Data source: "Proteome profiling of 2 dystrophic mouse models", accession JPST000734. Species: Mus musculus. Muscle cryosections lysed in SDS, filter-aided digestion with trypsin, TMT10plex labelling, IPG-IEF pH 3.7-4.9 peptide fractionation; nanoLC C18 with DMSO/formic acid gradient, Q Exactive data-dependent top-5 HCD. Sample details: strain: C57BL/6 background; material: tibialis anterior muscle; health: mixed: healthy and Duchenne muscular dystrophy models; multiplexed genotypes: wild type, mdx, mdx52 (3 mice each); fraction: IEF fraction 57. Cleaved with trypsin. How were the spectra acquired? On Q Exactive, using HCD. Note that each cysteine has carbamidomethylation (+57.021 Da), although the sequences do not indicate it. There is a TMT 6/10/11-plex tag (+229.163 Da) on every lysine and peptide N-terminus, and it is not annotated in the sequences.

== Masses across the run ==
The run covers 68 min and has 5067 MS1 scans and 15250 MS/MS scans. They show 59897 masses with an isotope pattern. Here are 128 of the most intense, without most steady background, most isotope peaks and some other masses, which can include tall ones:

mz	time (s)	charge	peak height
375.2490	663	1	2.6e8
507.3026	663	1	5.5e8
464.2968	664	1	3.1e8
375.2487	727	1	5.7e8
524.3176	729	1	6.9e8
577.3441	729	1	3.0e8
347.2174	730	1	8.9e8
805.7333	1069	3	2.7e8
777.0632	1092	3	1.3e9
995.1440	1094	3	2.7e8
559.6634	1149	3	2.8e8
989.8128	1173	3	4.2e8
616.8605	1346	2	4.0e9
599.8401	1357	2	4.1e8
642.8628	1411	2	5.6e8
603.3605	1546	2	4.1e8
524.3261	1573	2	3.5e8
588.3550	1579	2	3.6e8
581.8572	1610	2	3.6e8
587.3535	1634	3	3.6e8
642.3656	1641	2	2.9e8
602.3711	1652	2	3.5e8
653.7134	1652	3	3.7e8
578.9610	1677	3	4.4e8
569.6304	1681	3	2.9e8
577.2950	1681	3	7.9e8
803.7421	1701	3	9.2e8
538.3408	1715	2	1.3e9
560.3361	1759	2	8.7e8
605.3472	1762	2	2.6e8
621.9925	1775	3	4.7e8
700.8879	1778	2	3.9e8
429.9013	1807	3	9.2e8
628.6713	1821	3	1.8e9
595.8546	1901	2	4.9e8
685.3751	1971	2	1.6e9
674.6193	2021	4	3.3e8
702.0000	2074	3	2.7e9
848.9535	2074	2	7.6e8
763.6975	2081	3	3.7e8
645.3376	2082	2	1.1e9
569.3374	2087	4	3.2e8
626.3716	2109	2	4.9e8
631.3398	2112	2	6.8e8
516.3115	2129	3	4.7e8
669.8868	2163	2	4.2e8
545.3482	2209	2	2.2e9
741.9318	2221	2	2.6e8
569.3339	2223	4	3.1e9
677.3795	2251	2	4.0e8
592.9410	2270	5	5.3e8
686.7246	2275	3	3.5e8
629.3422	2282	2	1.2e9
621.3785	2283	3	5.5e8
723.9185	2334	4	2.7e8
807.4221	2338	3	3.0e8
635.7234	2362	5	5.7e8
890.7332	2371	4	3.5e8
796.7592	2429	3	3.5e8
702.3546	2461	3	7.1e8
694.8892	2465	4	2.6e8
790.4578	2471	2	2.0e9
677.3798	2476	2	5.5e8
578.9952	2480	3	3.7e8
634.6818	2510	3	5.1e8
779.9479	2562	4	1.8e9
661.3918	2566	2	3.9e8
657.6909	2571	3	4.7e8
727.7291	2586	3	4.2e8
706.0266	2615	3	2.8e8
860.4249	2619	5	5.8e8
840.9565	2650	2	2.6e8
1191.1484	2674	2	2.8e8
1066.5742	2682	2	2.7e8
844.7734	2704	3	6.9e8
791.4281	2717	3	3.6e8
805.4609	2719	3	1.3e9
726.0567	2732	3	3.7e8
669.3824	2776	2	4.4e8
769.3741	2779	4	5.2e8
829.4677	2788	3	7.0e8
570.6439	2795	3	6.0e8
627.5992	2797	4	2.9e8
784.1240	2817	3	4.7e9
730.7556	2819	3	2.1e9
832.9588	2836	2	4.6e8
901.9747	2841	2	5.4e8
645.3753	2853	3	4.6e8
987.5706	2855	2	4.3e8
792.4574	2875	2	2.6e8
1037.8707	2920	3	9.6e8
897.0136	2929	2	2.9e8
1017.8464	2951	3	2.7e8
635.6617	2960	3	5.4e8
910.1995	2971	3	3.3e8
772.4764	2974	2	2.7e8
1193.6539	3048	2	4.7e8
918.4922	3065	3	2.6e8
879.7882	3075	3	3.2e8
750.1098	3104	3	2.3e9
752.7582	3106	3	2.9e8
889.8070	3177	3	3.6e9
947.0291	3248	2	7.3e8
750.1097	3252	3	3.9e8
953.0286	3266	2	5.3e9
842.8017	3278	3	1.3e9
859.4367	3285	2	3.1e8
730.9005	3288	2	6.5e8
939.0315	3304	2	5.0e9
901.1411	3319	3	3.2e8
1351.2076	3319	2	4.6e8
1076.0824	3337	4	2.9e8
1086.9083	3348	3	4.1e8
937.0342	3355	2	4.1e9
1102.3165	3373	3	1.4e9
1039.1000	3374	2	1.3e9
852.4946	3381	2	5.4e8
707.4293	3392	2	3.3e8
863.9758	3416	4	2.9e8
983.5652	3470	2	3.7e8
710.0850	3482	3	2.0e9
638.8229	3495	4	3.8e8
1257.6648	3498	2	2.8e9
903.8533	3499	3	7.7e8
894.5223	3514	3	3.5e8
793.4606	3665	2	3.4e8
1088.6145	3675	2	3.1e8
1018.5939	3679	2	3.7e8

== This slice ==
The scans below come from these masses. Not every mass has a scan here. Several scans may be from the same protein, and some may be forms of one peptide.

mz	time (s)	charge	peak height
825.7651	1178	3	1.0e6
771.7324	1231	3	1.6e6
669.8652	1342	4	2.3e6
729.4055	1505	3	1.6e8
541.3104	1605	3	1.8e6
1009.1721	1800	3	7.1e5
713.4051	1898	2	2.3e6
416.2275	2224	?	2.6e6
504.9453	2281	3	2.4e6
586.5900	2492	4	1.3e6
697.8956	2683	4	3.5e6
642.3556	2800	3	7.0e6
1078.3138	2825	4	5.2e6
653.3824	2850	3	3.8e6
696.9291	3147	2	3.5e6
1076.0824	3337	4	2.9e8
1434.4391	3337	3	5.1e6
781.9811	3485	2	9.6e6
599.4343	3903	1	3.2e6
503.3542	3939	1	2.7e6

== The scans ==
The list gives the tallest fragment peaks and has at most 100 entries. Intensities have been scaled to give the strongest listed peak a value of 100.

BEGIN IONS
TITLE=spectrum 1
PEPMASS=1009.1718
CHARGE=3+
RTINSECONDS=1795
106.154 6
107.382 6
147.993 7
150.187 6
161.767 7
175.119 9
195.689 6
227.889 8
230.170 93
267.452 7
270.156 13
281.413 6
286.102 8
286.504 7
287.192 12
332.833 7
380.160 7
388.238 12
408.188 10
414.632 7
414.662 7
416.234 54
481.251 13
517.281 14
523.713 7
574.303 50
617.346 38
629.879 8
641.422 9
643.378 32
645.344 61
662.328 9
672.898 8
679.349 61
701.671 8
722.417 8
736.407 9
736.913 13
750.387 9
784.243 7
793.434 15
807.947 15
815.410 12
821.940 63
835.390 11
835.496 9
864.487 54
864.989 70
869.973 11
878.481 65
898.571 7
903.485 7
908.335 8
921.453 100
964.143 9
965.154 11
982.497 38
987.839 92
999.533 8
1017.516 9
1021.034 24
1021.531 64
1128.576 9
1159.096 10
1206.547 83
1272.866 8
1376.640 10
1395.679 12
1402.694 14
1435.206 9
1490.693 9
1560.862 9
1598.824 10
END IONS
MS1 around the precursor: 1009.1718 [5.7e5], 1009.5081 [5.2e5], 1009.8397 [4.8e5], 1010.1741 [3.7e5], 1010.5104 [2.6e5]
Top hit: GETGAP(ox)GLKGENGLP(ox)GDNGAP(ox)GPM(ox)GPR
P(correct): 0.50
Also possible: GETGAP(ox)GLKGENGLP(ox)GDNGAP(ox)GPMGP(ox)R - 0.10; GETGAP(ox)GLKGENGLP(ox)GDNGAPGPM(ox)GP(ox)R - 0.05
The fragments leave the site open.
From: Collagen alpha-1(III) chain (Col3a1, P08121), if the peptide is right
Matched peaks (top candidate): {"175.119": "y1", "230.170": "whole tag", "286.102": "internal-P(ox)GD", "287.192": "b1", "388.238": "a2", "416.234": "b2", "517.281": "b3", "574.303": "b4", "617.346": "a5", "641.422": "internal-P(ox)GLK", "643.378": "b9^2", "645.344": "b5", "679.349": "y7-CH4SO", "736.407": "b11^2", "736.913": "b11^2 iso1", "750.387": "y8-CH4SO", "793.434": "b12^2", "815.410": "b7", "821.940": "b13^2", "869.973": "b14-NH3^2", "878.481": "b14^2", "921.453": "y10-CH4SO", "987.839": "prec-CH4SO^3", "1021.034": "b17^2", "1206.547": "y13-CH4SO", "1490.693": "y16-CH4SO"}

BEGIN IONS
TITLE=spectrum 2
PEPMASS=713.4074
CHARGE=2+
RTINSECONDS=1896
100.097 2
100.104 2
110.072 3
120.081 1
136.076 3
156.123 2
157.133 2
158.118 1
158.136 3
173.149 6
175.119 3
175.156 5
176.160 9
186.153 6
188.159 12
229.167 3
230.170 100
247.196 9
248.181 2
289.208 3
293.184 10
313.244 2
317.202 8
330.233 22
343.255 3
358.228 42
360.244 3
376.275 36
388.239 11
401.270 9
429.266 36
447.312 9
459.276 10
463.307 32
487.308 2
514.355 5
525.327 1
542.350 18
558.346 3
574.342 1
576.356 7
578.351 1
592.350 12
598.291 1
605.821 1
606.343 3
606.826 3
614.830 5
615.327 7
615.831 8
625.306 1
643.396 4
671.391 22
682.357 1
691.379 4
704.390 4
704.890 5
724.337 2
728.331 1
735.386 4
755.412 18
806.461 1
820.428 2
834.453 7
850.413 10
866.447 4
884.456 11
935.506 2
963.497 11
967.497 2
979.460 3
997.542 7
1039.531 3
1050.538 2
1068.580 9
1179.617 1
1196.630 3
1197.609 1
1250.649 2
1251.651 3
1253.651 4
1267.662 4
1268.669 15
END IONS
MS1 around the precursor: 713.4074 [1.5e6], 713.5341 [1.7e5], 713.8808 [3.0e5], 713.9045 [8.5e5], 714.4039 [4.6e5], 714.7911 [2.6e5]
Top hit: QALEYESK
P(correct): 0.90
From: A-kinase anchor protein 9 (Akap9, Q70FJ1)
Matched peaks: {"136.076": "Imm-Y", "230.170": "whole tag", "330.233": "a1", "358.228": "b1", "376.275": "y1", "401.270": "a2", "429.266": "b2", "463.307": "y2", "514.355": "a3", "525.327": "b3-NH3", "542.350": "b3", "574.342": "y3-H2O", "592.350": "y3", "643.396": "a4", "671.391": "b4", "704.890": "prec-NH3^2", "755.412": "y4", "806.461": "a5", "834.453": "b5", "866.447": "y5-H2O", "884.456": "y5", "935.506": "a6", "963.497": "b6", "997.542": "y6", "1050.538": "b7", "1068.580": "y7"}

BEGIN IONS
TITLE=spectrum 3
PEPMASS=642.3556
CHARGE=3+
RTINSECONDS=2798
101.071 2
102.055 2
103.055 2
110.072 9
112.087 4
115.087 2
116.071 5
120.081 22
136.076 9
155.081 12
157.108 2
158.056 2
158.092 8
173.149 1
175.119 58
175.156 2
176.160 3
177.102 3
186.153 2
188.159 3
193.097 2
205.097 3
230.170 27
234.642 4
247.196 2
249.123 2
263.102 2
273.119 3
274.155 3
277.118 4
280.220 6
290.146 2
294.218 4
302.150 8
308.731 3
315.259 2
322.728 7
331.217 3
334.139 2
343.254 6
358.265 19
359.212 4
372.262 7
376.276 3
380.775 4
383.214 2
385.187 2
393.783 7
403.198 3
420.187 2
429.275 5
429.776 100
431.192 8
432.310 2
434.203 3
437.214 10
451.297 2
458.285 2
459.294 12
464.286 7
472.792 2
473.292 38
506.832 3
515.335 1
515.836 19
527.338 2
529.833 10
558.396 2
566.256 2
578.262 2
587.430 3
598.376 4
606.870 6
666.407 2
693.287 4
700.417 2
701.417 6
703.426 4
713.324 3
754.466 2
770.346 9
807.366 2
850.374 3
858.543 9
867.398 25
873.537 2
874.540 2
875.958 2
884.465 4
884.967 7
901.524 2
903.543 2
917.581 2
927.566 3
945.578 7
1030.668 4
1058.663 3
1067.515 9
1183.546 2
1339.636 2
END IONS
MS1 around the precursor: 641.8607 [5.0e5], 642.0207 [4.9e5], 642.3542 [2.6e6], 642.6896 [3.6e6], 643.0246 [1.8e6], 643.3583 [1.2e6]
Top hit: KGVDSIPGFEFDR
P(correct): 0.99
From: Aminopeptidase B (Rnpep, Q8VCT3)
Matched peaks: {"102.055": "Imm-E", "112.087": "Imm-R-NH3", "120.081": "Imm-F", "155.081": "internal-PG", "157.108": "y1-H2O", "158.092": "y1-NH3", "175.119": "y1", "177.102": "internal-GF-CO", "205.097": "internal-GF", "230.170": "whole tag", "249.123": "internal-FE-CO", "263.102": "internal-FD", "273.119": "y2-NH3", "277.118": "internal-FE", "290.146": "y2", "294.218": "b1^2", "302.150": "internal-PGF", "322.728": "b2^2", "334.139": "internal-GFE", "372.262": "b3^2", "420.187": "y3-NH3", "429.776": "b4^2", "431.192": "internal-PGFE", "434.203": "y7^2", "437.214": "y3", "464.286": "b5-H2O^2", "473.292": "b5^2", "529.833": "b6^2", "566.256": "y4", "578.262": "internal-PGFEF", "587.430": "b1", "606.870": "b8^2", "693.287": "internal-PGFEFD", "713.324": "y5", "770.346": "y6", "850.374": "y7-NH3", "858.543": "b4", "867.398": "y7", "917.581": "a5", "927.566": "b5-H2O", "945.578": "b5", "1030.668": "a6", "1058.663": "b6", "1067.515": "y9"}

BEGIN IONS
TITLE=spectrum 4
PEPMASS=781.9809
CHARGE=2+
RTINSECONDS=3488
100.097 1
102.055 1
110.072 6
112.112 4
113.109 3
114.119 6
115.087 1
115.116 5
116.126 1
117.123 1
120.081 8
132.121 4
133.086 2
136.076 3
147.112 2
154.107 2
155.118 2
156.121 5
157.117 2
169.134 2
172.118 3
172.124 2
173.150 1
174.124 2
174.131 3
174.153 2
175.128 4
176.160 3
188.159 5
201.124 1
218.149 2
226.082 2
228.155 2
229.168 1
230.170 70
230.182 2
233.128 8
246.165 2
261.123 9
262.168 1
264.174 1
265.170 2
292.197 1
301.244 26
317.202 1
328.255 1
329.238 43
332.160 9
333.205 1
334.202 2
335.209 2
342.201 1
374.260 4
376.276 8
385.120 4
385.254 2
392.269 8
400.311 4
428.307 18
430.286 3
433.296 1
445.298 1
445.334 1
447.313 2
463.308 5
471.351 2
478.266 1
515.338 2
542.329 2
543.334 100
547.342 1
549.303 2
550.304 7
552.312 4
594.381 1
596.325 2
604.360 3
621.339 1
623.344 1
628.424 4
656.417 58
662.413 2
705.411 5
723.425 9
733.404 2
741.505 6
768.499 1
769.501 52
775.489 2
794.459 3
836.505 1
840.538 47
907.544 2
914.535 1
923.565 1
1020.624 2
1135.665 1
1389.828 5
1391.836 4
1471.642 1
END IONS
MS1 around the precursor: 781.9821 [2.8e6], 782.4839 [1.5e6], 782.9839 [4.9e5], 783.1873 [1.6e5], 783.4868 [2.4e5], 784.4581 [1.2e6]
Top hit: VVDLLAP(ox)YAK
P(correct): 0.70
From: ATP synthase F(1) complex catalytic subunit beta, mitochondrial (Atp5f1b, P56480), if the peptide is right
Matched peaks: {"136.076": "Imm-Y", "230.170": "whole tag", "301.244": "a1", "329.238": "b1", "342.201": "internal-DLL", "376.276": "y1", "400.311": "a2", "428.307": "b2", "430.286": "y2-NH3", "447.313": "y2", "515.338": "a3", "543.334": "b3", "628.424": "a4", "656.417": "b4", "705.411": "y4-H2O", "723.425": "y4", "741.505": "a5", "769.501": "b5", "794.459": "y5", "840.538": "b6", "907.544": "y6", "1020.624": "y7", "1135.665": "y8"}

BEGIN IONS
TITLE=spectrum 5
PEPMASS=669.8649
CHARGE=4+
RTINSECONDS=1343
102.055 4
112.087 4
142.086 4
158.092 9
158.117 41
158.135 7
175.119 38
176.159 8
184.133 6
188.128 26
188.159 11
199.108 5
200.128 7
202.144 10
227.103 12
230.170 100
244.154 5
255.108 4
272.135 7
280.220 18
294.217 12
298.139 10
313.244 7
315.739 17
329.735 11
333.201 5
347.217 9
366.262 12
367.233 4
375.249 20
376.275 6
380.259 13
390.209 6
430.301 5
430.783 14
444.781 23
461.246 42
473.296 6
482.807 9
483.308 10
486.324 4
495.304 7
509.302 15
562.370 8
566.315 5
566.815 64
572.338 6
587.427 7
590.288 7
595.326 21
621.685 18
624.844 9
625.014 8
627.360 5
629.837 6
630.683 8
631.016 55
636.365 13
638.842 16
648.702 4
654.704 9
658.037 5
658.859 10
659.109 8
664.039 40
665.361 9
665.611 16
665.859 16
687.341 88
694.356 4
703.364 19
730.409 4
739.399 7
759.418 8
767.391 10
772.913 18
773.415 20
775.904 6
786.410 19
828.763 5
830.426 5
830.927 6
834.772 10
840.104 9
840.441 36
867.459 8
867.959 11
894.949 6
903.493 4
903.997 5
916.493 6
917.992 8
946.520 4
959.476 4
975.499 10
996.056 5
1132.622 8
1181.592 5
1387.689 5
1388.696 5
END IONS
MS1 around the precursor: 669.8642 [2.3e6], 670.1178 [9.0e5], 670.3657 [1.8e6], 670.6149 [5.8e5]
Top hit: KATEEDGSEQKVPEATNR
P(correct): 0.99
From: Antithrombin-III (Serpinc1, P32261)
Matched peaks: {"102.055": "Imm-E", "112.087": "Imm-R-NH3", "158.092": "y1-NH3", "175.119": "y1", "199.108": "internal-PE-CO", "227.103": "internal-PE", "230.170": "whole tag", "272.135": "y2-NH3", "294.217": "b1^2", "298.139": "internal-PEA", "329.735": "b2^2", "380.259": "b3^2", "390.209": "y3", "444.781": "b4^2", "461.246": "y4", "486.324": "internal-QK", "509.302": "b5^2", "566.815": "b6^2", "572.338": "y8^2", "587.427": "b1", "590.288": "y5", "595.326": "b7^2", "627.360": "y9-H2O^2", "629.837": "b8-H2O^2", "631.016": "b11^3", "636.365": "y9^2", "638.842": "b8^2", "664.039": "b12^3", "665.361": "prec-H2O^4", "665.611": "prec-NH3^4", "665.859": "prec-NH3^4 iso1", "687.341": "y6", "694.356": "b9-H2O^2", "703.364": "b9^2", "739.399": "b14^3", "767.391": "b10^2", "772.913": "y12^2", "773.415": "y12^2 iso1", "786.410": "y7", "830.426": "y13^2", "830.927": "y13^2 iso1", "894.949": "y14^2", "959.476": "y15^2", "1132.622": "b6", "1388.696": "b9-NH3"}

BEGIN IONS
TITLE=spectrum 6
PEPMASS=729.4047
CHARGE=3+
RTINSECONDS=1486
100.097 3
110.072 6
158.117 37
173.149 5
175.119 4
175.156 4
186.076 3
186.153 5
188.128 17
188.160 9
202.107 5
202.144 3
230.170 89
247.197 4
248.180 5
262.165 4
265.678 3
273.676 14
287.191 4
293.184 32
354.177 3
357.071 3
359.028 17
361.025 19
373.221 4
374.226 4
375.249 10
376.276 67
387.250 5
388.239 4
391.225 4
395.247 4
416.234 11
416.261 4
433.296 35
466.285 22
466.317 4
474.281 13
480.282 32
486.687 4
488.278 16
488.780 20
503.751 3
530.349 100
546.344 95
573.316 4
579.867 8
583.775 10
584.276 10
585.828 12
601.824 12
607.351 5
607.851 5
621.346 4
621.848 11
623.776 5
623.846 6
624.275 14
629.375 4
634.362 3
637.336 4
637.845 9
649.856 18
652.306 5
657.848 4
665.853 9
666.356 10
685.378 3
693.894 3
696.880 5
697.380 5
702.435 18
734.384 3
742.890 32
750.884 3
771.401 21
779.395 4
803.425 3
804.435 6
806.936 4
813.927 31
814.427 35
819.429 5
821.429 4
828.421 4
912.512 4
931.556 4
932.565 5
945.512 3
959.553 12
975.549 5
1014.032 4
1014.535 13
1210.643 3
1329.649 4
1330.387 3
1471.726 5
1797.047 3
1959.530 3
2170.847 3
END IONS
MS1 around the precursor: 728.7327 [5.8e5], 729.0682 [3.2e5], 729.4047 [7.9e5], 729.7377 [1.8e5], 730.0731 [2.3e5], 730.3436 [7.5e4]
Top hit: GEKGEPGGAGADGVP(ox)GK
P(correct): 0.75
From: Collagen alpha-1(III) chain (Col3a1, P08121), if the peptide is right
Matched peaks: {"230.170": "whole tag", "273.676": "y3^2", "287.191": "b1", "376.276": "y1", "387.250": "b3^2", "388.239": "a2", "416.234": "b2", "433.296": "y2", "480.282": "b5^2", "546.344": "y3", "585.828": "b8^2", "621.346": "b9^2", "649.856": "b10^2", "685.378": "b11^2", "702.435": "y5", "742.890": "b12^2", "771.401": "b13^2", "931.556": "a5", "945.512": "y8", "959.553": "b5"}

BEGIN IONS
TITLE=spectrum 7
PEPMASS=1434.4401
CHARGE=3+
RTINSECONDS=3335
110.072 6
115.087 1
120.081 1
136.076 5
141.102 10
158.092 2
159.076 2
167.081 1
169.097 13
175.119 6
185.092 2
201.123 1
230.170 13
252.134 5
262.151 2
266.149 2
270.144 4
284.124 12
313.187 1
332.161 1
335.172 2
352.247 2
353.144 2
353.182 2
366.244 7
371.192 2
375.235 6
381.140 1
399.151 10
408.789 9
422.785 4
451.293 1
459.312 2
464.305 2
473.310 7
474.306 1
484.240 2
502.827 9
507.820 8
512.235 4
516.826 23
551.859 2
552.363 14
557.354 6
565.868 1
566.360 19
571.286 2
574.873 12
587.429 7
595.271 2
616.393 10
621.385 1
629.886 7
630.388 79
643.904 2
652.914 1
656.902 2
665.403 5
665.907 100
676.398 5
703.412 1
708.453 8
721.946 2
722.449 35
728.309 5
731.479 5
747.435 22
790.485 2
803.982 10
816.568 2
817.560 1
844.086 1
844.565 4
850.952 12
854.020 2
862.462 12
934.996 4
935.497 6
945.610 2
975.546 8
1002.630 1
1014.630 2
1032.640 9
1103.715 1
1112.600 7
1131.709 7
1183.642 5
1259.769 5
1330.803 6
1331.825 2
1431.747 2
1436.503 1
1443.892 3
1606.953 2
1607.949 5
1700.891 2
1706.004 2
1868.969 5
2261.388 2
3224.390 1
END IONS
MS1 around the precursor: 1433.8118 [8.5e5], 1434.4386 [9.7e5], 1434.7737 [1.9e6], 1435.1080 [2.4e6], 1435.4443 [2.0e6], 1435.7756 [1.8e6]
Top hit: KGSITSVQAIYVPADDLTDPAPATTFAHLDATTVLSR
P(correct): 0.99
From: ATP synthase F(1) complex catalytic subunit beta, mitochondrial (Atp5f1b, P56480)
Matched peaks: {"110.072": "Imm-H", "120.081": "Imm-F", "136.076": "Imm-Y", "141.102": "internal-PA-CO", "158.092": "y1-NH3", "169.097": "internal-PA", "175.119": "y1", "201.123": "internal-SI", "230.170": "whole tag", "252.134": "internal-PAT-H2O", "262.151": "y2", "266.149": "internal-PAP", "270.144": "internal-PAT", "284.124": "internal-PAD", "313.187": "internal-QAI", "366.244": "b3^2", "371.192": "internal-PATT", "375.235": "y3", "399.151": "internal-PADD", "422.785": "b4^2", "464.305": "b5-H2O^2", "473.310": "b5^2", "474.306": "y4", "507.820": "b6-H2O^2", "512.235": "internal-PADDL", "516.826": "b6^2", "557.354": "b7-H2O^2", "566.360": "b7^2", "587.429": "b1", "621.385": "b8-H2O^2", "630.388": "b8^2", "656.902": "b9-H2O^2", "665.907": "b9^2", "676.398": "y6", "722.449": "b10^2", "731.479": "b3", "747.435": "y7", "803.982": "b11^2", "816.568": "a4", "844.565": "b4", "850.952": "y16^2", "862.462": "y8", "934.996": "y18^2", "935.497": "y18^2 iso1", "945.610": "b5", "975.546": "y9", "1014.630": "b6-H2O", "1032.640": "b6", "1103.715": "a7", "1112.600": "y10", "1131.709": "b7", "1183.642": "y11", "1259.769": "b8", "1330.803": "b9", "1431.747": "y13", "1443.892": "b10", "1606.953": "b11", "1700.891": "y16", "1868.969": "y18"}

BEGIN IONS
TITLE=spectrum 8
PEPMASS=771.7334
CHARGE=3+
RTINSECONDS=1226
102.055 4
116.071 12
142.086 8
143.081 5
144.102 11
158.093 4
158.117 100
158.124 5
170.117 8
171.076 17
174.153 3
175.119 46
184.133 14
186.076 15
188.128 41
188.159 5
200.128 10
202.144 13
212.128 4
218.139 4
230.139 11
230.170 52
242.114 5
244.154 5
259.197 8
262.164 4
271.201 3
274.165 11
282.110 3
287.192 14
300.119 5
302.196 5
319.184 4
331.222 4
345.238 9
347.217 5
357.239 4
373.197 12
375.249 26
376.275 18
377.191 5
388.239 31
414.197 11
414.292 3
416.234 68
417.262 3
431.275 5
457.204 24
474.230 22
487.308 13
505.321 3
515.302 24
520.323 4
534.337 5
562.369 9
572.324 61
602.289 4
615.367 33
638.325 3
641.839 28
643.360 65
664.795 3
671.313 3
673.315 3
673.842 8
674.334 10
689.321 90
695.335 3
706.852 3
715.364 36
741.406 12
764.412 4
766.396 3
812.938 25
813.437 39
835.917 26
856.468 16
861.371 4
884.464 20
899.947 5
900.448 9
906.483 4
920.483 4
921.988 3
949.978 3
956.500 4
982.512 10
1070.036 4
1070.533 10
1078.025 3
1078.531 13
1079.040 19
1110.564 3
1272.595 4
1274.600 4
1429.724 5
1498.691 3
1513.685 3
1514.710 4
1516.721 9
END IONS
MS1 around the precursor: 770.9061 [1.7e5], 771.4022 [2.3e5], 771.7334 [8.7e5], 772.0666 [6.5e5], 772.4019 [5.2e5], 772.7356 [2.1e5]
Top hit: GEVGAP(ox)GAPGGKGDSGAP(ox)GER
P(correct): 0.75
From: Collagen alpha-1(III) chain (Col3a1, P08121), if the peptide is right
Matched peaks: {"102.055": "Imm-E", "143.081": "internal-P(ox)G-CO", "158.093": "y1-NH3", "171.076": "internal-P(ox)G", "175.119": "y1", "230.170": "whole tag", "242.114": "internal-GAP(ox)", "259.197": "a1", "282.110": "internal-P(ox)GE-H2O", "287.192": "b1", "300.119": "internal-P(ox)GE", "388.239": "a2", "416.234": "b2", "457.204": "y4-NH3", "474.230": "y4", "487.308": "a3", "515.302": "b3", "572.324": "b4", "602.289": "y6", "615.367": "a5", "638.325": "y11^2", "643.360": "b5", "671.313": "y7-H2O", "689.321": "y7", "706.852": "y13-NH3^2", "715.364": "y13^2", "741.406": "internal-PGGKGD", "812.938": "b14^2", "813.437": "b7", "835.917": "y16^2", "856.468": "a8", "861.371": "y9", "884.464": "b8", "899.947": "y18^2", "900.448": "y18^2 iso1", "920.483": "b17^2", "1070.036": "b20^2", "1429.724": "y13"}

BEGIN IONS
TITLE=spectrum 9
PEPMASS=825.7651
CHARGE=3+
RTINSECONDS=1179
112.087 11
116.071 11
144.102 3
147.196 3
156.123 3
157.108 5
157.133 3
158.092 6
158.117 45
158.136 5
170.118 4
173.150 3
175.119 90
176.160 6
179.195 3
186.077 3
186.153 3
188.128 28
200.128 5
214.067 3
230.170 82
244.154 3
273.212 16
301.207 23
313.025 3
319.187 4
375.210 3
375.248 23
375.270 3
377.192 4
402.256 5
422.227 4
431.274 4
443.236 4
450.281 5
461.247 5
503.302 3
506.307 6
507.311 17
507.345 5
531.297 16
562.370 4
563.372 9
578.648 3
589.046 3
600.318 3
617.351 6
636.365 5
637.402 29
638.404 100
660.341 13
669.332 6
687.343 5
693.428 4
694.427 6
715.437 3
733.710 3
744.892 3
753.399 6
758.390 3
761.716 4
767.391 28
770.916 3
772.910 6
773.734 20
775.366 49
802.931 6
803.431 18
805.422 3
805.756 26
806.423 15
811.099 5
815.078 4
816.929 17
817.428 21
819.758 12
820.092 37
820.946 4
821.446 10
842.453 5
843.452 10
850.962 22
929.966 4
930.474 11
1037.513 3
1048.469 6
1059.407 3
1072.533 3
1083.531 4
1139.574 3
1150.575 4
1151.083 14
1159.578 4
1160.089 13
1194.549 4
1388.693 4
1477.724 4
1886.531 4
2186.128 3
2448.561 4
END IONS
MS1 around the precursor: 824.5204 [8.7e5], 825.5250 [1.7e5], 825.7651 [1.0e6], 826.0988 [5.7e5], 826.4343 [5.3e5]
Top hit: ATEEDGSEQKVPEATNRR
P(correct): 0.99
From: Antithrombin-III (Serpinc1, P32261)
Matched peaks: {"112.087": "Imm-R-NH3", "157.108": "y1-H2O", "158.092": "y1-NH3", "175.119": "y1", "230.170": "whole tag", "273.212": "a1", "301.207": "b1", "402.256": "b2", "422.227": "y7^2", "443.236": "internal-ATNR", "503.302": "a3", "531.297": "b3", "600.318": "y5-NH3", "617.351": "y5", "660.341": "b4", "669.332": "internal-PEATNR", "758.390": "b10-H2O^2", "767.391": "b10^2", "775.366": "b5", "816.929": "b11^2", "817.428": "b11^2 iso1", "819.758": "prec-H2O^3", "820.092": "prec-NH3^3", "842.453": "y13-NH3^2", "843.452": "y7", "850.962": "y13^2", "929.966": "b13^2", "1037.513": "y16^2", "1048.469": "b8", "1151.083": "b17^2"}

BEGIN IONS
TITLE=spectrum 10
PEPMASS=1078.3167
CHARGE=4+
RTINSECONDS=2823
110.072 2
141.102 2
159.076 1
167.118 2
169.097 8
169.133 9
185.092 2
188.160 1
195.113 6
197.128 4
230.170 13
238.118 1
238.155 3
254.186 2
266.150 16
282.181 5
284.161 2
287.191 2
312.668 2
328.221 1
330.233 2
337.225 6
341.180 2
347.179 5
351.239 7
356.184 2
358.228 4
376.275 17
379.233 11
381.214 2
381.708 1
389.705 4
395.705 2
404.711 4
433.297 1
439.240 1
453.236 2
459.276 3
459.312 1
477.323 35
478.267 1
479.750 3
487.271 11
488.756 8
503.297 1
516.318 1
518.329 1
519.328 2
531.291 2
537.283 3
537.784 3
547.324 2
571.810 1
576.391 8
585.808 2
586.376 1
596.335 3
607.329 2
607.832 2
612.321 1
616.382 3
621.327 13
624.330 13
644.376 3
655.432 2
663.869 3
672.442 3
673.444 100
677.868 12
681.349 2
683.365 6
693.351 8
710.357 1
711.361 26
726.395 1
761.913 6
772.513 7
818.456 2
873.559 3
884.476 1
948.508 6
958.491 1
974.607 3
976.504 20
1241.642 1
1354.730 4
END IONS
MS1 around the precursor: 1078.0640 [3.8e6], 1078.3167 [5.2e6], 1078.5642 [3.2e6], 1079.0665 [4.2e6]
Top hit: GAEHSPPAPPALPALMEEM(ox)GKDTEASSSATTVPVTK picked at isotope +2
P(correct): 0.75
Also possible: GAEHSPPAPPALPALM(ox)EEMGKDTEASSSATTVPVTK picked at isotope +2 - 0.25
The fragments leave the site open.
From: Cardiomyopathy-associated protein 5 (Cmya5, E9QLJ0)
Matched peaks (top candidate): {"110.072": "Imm-H", "141.102": "internal-PA-CO", "159.076": "internal-AS", "167.118": "internal-PP-CO", "169.097": "internal-PA", "169.133": "internal-VP-CO", "185.092": "internal-SP", "195.113": "internal-PP", "197.128": "internal-VP", "230.170": "whole tag", "266.150": "internal-PPA", "282.181": "internal-PAL", "287.191": "b1", "312.668": "b4^2", "328.221": "y4-H2O^2", "330.233": "a2", "337.225": "y4^2", "347.179": "b5-H2O^2", "356.184": "b5^2", "358.228": "b2", "376.275": "y1", "379.233": "internal-PPAL", "395.705": "b6-H2O^2", "404.711": "b6^2", "453.236": "b7^2", "459.276": "a3", "459.312": "y2-H2O", "477.323": "y2", "479.750": "b8-H2O^2", "487.271": "b3", "488.756": "b8^2", "531.291": "internal-PPAPPA", "537.283": "b9^2", "537.784": "b9^2 iso1", "547.324": "internal-PAPPAL", "576.391": "y3", "585.808": "b10^2", "596.335": "a4", "612.321": "b11-H2O^2", "621.327": "b11^2", "624.330": "b4", "655.432": "y4-H2O", "673.444": "y4", "677.868": "b12^2", "683.365": "a5", "693.351": "b5-H2O", "711.361": "b5", "726.395": "b13^2", "761.913": "b14^2", "772.513": "y5", "818.456": "b15^2", "873.559": "y6", "948.508": "a8", "958.491": "b8-H2O", "974.607": "y7", "976.504": "b8", "1241.642": "b11", "1354.730": "b12"}

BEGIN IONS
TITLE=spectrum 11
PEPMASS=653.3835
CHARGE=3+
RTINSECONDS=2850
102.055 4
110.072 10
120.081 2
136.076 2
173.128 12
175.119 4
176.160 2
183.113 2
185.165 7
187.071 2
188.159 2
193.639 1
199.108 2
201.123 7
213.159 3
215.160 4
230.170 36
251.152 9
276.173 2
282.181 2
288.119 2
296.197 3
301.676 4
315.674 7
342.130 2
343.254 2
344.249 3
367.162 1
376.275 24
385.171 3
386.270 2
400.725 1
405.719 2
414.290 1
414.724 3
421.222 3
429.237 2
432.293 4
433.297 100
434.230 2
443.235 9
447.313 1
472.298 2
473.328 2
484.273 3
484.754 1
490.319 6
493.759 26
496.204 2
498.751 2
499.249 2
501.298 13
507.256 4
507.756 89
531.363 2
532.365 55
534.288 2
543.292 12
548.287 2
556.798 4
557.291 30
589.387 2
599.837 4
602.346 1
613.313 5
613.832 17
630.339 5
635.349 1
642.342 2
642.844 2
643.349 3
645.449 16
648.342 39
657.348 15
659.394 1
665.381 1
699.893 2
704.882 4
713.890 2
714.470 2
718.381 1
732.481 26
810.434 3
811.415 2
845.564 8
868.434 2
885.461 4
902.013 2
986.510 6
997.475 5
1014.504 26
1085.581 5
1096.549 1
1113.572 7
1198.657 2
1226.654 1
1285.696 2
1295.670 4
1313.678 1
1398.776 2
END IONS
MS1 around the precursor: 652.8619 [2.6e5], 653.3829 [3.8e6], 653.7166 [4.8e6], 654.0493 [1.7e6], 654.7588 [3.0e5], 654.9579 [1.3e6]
Top hit: RDEPTGEVLSLVGK
P(correct): 0.99
From: U5 small nuclear ribonucleoprotein 200 kDa helicase (Snrnp200, Q6P4T2)
Matched peaks: {"102.055": "Imm-E", "173.128": "internal-LS-CO", "183.113": "internal-LS-H2O", "185.165": "internal-VL-CO", "187.071": "internal-GE", "193.639": "b1^2", "199.108": "internal-PT", "201.123": "internal-LS", "213.159": "internal-VL", "230.170": "whole tag", "251.152": "b2^2", "288.119": "internal-TGE", "315.674": "b3^2", "342.130": "internal-DEP", "376.275": "y1", "385.171": "internal-EPTG", "386.270": "b1", "405.719": "b5-H2O^2", "414.724": "b5^2", "429.237": "internal-EVLS", "433.297": "y2", "434.230": "b6-H2O^2", "443.235": "b6^2", "484.273": "b2-NH3", "498.751": "b7-H2O^2", "499.249": "b7-H2O^2 iso1", "501.298": "b2", "507.756": "b7^2", "532.365": "y3", "548.287": "b8-H2O^2", "557.291": "b8^2", "602.346": "a3", "613.313": "b3-NH3", "613.832": "b9^2", "630.339": "b3", "645.449": "y4", "648.342": "b10-H2O^2", "657.348": "b10^2", "704.882": "b11-H2O^2", "713.890": "b11^2", "714.470": "y5-H2O", "732.481": "y5", "810.434": "b5-H2O", "811.415": "b5-NH3", "845.564": "y6", "868.434": "b6-NH3", "885.461": "b6", "986.510": "a7", "997.475": "b7-NH3", "1014.504": "b7", "1085.581": "a8", "1096.549": "b8-NH3", "1113.572": "b8", "1198.657": "a9", "1226.654": "b9", "1285.696": "a10", "1295.670": "b10-H2O", "1313.678": "b10"}

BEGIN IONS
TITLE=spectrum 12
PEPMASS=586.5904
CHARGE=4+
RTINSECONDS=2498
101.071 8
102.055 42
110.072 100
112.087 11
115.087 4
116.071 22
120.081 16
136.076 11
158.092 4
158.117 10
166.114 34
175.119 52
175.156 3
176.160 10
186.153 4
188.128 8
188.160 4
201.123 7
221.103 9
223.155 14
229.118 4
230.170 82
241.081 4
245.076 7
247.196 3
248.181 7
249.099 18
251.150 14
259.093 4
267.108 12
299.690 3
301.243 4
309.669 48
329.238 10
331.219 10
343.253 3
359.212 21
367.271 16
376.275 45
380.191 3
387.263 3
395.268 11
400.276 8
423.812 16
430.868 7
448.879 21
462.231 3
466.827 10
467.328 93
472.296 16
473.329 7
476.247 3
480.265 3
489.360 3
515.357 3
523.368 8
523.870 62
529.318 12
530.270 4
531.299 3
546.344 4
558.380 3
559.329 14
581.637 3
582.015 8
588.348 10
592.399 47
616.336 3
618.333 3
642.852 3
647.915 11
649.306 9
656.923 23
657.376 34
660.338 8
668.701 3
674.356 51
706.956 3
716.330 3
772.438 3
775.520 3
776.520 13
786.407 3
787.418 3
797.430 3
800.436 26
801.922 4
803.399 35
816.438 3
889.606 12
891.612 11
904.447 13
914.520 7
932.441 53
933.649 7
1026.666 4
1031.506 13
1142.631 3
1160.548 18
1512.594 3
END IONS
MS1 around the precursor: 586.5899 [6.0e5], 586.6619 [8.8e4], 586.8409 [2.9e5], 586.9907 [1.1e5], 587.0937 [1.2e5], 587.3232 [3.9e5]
Top hit: ELSDEEVEHLSLKK
P(correct): 0.99
From: S phase cyclin A-associated protein in the ER (Scaper, F8VQ70)
Matched peaks: {"102.055": "Imm-E", "110.072": "Imm-H", "201.123": "internal-LS", "223.155": "internal-HL-CO", "229.118": "internal-EV", "230.170": "whole tag", "241.081": "internal-EE-H2O", "245.076": "internal-DE", "249.099": "internal-EH-H2O", "251.150": "internal-HL", "259.093": "internal-EE", "267.108": "internal-EH", "331.219": "a1", "359.212": "b1", "367.271": "y2^2", "376.275": "y1", "380.191": "internal-EHL", "395.268": "y6^3", "423.812": "y3^2", "467.328": "y4^2", "472.296": "b2", "515.357": "y5-NH3^2", "523.870": "y5^2", "558.380": "internal-SLK", "559.329": "b3", "592.399": "y6^2", "647.915": "y7-H2O^2", "649.306": "b9^2", "656.923": "y7^2", "674.356": "b4", "803.399": "b5", "904.447": "a6", "932.441": "b6", "933.649": "y4", "1031.506": "b7", "1160.548": "b8"}

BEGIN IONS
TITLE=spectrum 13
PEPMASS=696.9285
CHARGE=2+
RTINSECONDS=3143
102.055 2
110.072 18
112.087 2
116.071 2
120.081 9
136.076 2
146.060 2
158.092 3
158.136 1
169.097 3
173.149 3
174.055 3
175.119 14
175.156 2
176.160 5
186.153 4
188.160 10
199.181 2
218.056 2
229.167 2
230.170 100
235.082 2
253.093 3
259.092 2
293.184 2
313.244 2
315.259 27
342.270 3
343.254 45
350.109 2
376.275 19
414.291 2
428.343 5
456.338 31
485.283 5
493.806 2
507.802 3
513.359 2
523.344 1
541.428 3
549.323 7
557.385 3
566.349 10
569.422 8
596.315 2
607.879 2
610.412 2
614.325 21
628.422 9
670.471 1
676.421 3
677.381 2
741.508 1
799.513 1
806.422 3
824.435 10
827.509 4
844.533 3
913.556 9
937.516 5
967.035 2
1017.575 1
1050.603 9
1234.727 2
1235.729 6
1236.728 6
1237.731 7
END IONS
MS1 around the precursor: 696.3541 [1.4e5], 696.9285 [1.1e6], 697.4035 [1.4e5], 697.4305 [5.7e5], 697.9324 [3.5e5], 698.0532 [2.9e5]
Top hit: ILIEEW(kyn)K
P(correct): 0.90
From: Glucosidase 2 subunit beta (Prkcsh, O08795)
Matched peaks: {"102.055": "Imm-E", "230.170": "whole tag", "315.259": "a1", "343.254": "b1", "376.275": "y1", "428.343": "a2", "456.338": "b2", "541.428": "a3", "549.323": "y2-NH3", "566.349": "y2", "569.422": "b3", "677.381": "y3-H2O", "799.513": "a5", "806.422": "y4-H2O", "824.435": "y4", "827.509": "b5", "937.516": "y5", "1017.575": "b6", "1050.603": "y6"}

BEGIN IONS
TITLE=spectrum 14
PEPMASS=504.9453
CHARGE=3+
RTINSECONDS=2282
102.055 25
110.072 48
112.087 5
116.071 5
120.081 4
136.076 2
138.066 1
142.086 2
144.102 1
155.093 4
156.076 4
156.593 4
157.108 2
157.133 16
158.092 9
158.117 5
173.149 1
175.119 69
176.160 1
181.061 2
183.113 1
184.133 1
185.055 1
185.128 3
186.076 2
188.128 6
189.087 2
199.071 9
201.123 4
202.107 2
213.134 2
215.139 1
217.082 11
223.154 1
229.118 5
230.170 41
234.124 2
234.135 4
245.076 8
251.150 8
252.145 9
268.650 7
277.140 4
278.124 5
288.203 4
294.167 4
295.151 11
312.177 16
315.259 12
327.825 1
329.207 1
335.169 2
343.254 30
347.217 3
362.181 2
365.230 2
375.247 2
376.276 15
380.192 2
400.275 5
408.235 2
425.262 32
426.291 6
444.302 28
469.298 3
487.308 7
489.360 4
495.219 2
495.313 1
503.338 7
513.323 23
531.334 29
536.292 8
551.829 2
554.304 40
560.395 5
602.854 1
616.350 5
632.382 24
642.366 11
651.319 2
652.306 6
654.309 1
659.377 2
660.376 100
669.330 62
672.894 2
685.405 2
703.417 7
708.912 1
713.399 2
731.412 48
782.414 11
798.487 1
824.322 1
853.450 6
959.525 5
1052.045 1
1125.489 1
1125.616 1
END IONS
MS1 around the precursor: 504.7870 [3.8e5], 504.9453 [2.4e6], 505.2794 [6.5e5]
Top hit: ITSEAIDELHR
P(correct): 0.99
From: Transcription termination factor 2 (Ttf2, Q5NC05)
Matched peaks: {"102.055": "Imm-E", "110.072": "Imm-H", "112.087": "Imm-R-NH3", "156.593": "y2^2", "157.108": "y1-H2O", "157.133": "internal-AI-CO", "158.092": "y1-NH3", "175.119": "y1", "185.128": "internal-AI", "189.087": "internal-TS", "199.071": "internal-SE-H2O", "201.123": "internal-ID-CO", "213.134": "y3^2", "217.082": "internal-SE", "223.154": "internal-LH-CO", "229.118": "internal-ID", "230.170": "whole tag", "245.076": "internal-DE", "251.150": "internal-LH", "268.650": "y4-H2O^2", "294.167": "y2-H2O", "295.151": "y2-NH3", "312.177": "y2", "315.259": "a1", "335.169": "y5^2", "343.254": "b1", "362.181": "internal-ELH-H2O", "380.192": "internal-ELH", "408.235": "y3-NH3", "425.262": "y3", "426.291": "b2-H2O", "444.302": "b2", "495.219": "internal-DELH", "503.338": "a3", "513.323": "b3-H2O", "531.334": "b3", "536.292": "y4-H2O", "554.304": "y4", "632.382": "a4", "642.366": "b4-H2O", "651.319": "y5-H2O", "652.306": "y5-NH3", "660.376": "b4", "669.330": "y5", "703.417": "a5", "713.399": "b5-H2O", "731.412": "b5", "782.414": "y6", "853.450": "y7", "959.525": "b7"}

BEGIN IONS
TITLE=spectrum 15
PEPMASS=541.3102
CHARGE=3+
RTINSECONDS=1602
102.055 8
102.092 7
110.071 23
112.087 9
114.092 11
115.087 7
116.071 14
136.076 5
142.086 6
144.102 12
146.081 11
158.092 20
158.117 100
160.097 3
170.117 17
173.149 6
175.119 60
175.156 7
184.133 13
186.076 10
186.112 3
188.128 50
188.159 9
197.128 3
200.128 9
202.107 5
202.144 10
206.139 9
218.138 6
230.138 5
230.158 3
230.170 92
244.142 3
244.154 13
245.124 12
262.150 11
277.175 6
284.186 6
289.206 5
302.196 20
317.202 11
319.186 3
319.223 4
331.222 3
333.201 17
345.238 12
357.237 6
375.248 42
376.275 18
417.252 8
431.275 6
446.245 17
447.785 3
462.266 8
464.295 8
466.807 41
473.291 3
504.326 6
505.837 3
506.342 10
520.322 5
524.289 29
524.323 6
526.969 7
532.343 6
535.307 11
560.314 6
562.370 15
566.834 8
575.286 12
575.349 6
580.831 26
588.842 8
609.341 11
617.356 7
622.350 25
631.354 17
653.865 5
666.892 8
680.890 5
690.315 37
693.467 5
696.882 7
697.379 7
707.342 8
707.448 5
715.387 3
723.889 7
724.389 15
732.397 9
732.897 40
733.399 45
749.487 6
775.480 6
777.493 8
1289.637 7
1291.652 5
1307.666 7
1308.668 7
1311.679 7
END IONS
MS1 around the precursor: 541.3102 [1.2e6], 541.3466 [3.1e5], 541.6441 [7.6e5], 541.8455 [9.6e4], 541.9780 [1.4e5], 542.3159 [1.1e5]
Top hit: SEEDKLTVSR
P(correct): 0.99
From: ATP synthase F(1) complex catalytic subunit beta, mitochondrial (Atp5f1b, P56480)
Matched peaks: {"102.055": "Imm-E", "112.087": "Imm-R-NH3", "158.092": "y1-NH3", "175.119": "y1", "230.170": "whole tag", "244.142": "y2-H2O", "245.124": "y2-NH3", "262.150": "y2", "289.206": "a1", "317.202": "b1", "446.245": "b2", "462.266": "y4", "466.807": "y6^2", "524.289": "b5^2", "524.323": "y7^2", "535.307": "prec-H2O^3", "575.286": "b3", "575.349": "y5", "580.831": "b6^2", "588.842": "y8^2", "622.350": "b7-H2O^2", "631.354": "b7^2", "680.890": "b8^2", "690.315": "b4"}

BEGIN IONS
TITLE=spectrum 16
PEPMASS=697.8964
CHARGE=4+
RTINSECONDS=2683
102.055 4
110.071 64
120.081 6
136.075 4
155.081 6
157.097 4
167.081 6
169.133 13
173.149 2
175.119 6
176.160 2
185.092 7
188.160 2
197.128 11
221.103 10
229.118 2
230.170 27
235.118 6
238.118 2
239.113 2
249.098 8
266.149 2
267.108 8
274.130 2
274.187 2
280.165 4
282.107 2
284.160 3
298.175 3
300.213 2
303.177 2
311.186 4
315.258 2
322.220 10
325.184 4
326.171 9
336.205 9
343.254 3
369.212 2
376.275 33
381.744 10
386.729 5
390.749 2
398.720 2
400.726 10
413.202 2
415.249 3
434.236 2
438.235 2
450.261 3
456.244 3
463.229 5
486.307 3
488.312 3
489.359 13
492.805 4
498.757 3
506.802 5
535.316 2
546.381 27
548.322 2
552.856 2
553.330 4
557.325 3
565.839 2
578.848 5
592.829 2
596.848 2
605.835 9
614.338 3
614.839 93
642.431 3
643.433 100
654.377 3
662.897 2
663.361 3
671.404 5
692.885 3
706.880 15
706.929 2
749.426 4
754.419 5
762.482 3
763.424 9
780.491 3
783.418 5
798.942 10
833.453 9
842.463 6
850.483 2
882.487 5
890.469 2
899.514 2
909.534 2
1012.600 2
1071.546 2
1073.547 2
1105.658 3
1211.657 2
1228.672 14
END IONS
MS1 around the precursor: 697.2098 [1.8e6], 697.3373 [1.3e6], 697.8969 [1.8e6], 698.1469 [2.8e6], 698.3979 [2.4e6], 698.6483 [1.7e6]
Top hit: LGRDEVLTDPSLASPVEHPGLK
P(correct): 0.99
From: Cardiomyopathy-associated protein 5 (Cmya5, E9QLJ0)
Matched peaks: {"102.055": "Imm-E", "110.071": "Imm-H", "155.081": "internal-PG", "157.097": "internal-PS-CO", "167.081": "internal-PS-H2O", "169.133": "internal-PV-CO", "185.092": "internal-PS", "197.128": "internal-PV", "229.118": "internal-EV", "230.170": "whole tag", "235.118": "internal-HP", "239.113": "internal-EH-CO", "249.098": "internal-EH-H2O", "266.149": "internal-SPV-H2O", "267.108": "internal-EH", "280.165": "internal-PSL-H2O", "284.160": "internal-SPV", "298.175": "internal-PSL", "315.258": "a1", "322.220": "y4^2", "326.171": "internal-PVE", "336.205": "b4^2", "343.254": "b1", "369.212": "internal-PSLA", "376.275": "y1", "390.749": "y5^2", "400.726": "b5^2", "413.202": "internal-DPSL", "450.261": "b6^2", "456.244": "internal-PSLAS", "463.229": "internal-PVEH", "489.359": "y2", "506.802": "b7^2", "546.381": "y3", "548.322": "b8-H2O^2", "553.330": "y8^2", "557.325": "b8^2", "596.848": "y9^2", "605.835": "b9-H2O^2", "614.839": "b9^2", "643.433": "y4", "654.377": "b4-NH3", "663.361": "b10^2", "671.404": "b4", "706.880": "b11^2", "754.419": "b12-H2O^2", "763.424": "b12^2", "780.491": "y5", "783.418": "b5-NH3", "798.942": "b13^2", "833.453": "b14-H2O^2", "842.463": "b14^2", "882.487": "b6-NH3", "899.514": "b6", "909.534": "y6", "1012.600": "b7", "1105.658": "y8", "1228.672": "b9"}

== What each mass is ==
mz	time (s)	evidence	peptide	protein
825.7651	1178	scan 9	ATEEDGSEQKVPEATNRR	Serpinc1
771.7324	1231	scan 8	GEVGAP(ox)GAPGGKGDSGAP(ox)GER (uncertain)	Col3a1, if the peptide is right
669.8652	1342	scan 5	KATEEDGSEQKVPEATNR	Serpinc1
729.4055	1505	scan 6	GEKGEPGGAGADGVP(ox)GK (uncertain)	Col3a1, if the peptide is right
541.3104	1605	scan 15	SEEDKLTVSR	Atp5f1b
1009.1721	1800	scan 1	GETGAP(ox)GLKGENGLP(ox)GDNGAP(ox)GPM(ox)GPR (uncertain)	Col3a1, if the peptide is right
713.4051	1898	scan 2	QALEYESK	Akap9
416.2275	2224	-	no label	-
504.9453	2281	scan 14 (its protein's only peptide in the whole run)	ITSEAIDELHR	Ttf2 (rests on one peptide)
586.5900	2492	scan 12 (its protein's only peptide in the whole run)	ELSDEEVEHLSLKK	Scaper (rests on one peptide)
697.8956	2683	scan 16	LGRDEVLTDPSLASPVEHPGLK	Cmya5
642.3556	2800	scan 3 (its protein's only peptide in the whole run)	KGVDSIPGFEFDR	Rnpep (rests on one peptide)
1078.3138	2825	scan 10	GAEHSPPAPPALPALMEEM(ox)GKDTEASSSATTVPVTK picked at isotope +2 (site uncertain)	Cmya5
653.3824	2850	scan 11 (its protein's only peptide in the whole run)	RDEPTGEVLSLVGK	Snrnp200 (rests on one peptide)
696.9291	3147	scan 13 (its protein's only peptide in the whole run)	ILIEEW(kyn)K	Prkcsh (rests on one peptide)
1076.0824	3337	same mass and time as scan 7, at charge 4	KGSITSVQAIYVPADDLTDPAPATTFAHLDATTVLSR	Atp5f1b
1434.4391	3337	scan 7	KGSITSVQAIYVPADDLTDPAPATTFAHLDATTVLSR	Atp5f1b
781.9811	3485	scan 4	VVDLLAP(ox)YAK (uncertain)	Atp5f1b, if the peptide is right
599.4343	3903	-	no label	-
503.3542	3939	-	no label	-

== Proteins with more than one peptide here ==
- Scans 5 and 9: 2 peptides of Antithrombin-III (Serpinc1, P32261). These scans cover residues 62-80 of its 465 residues.
- Scans 7 and 15: 2 peptides of ATP synthase F(1) complex catalytic subunit beta, mitochondrial (Atp5f1b, P56480). These scans cover residues 351-387 and 447-456 of its 529 residues. Scan 4 may belong here too.
- Scans 10 and 16: 2 peptides of Cardiomyopathy-associated protein 5 (Cmya5, E9QLJ0). These scans cover residues 1435-1470 and 1478-1499 of its 3676 residues.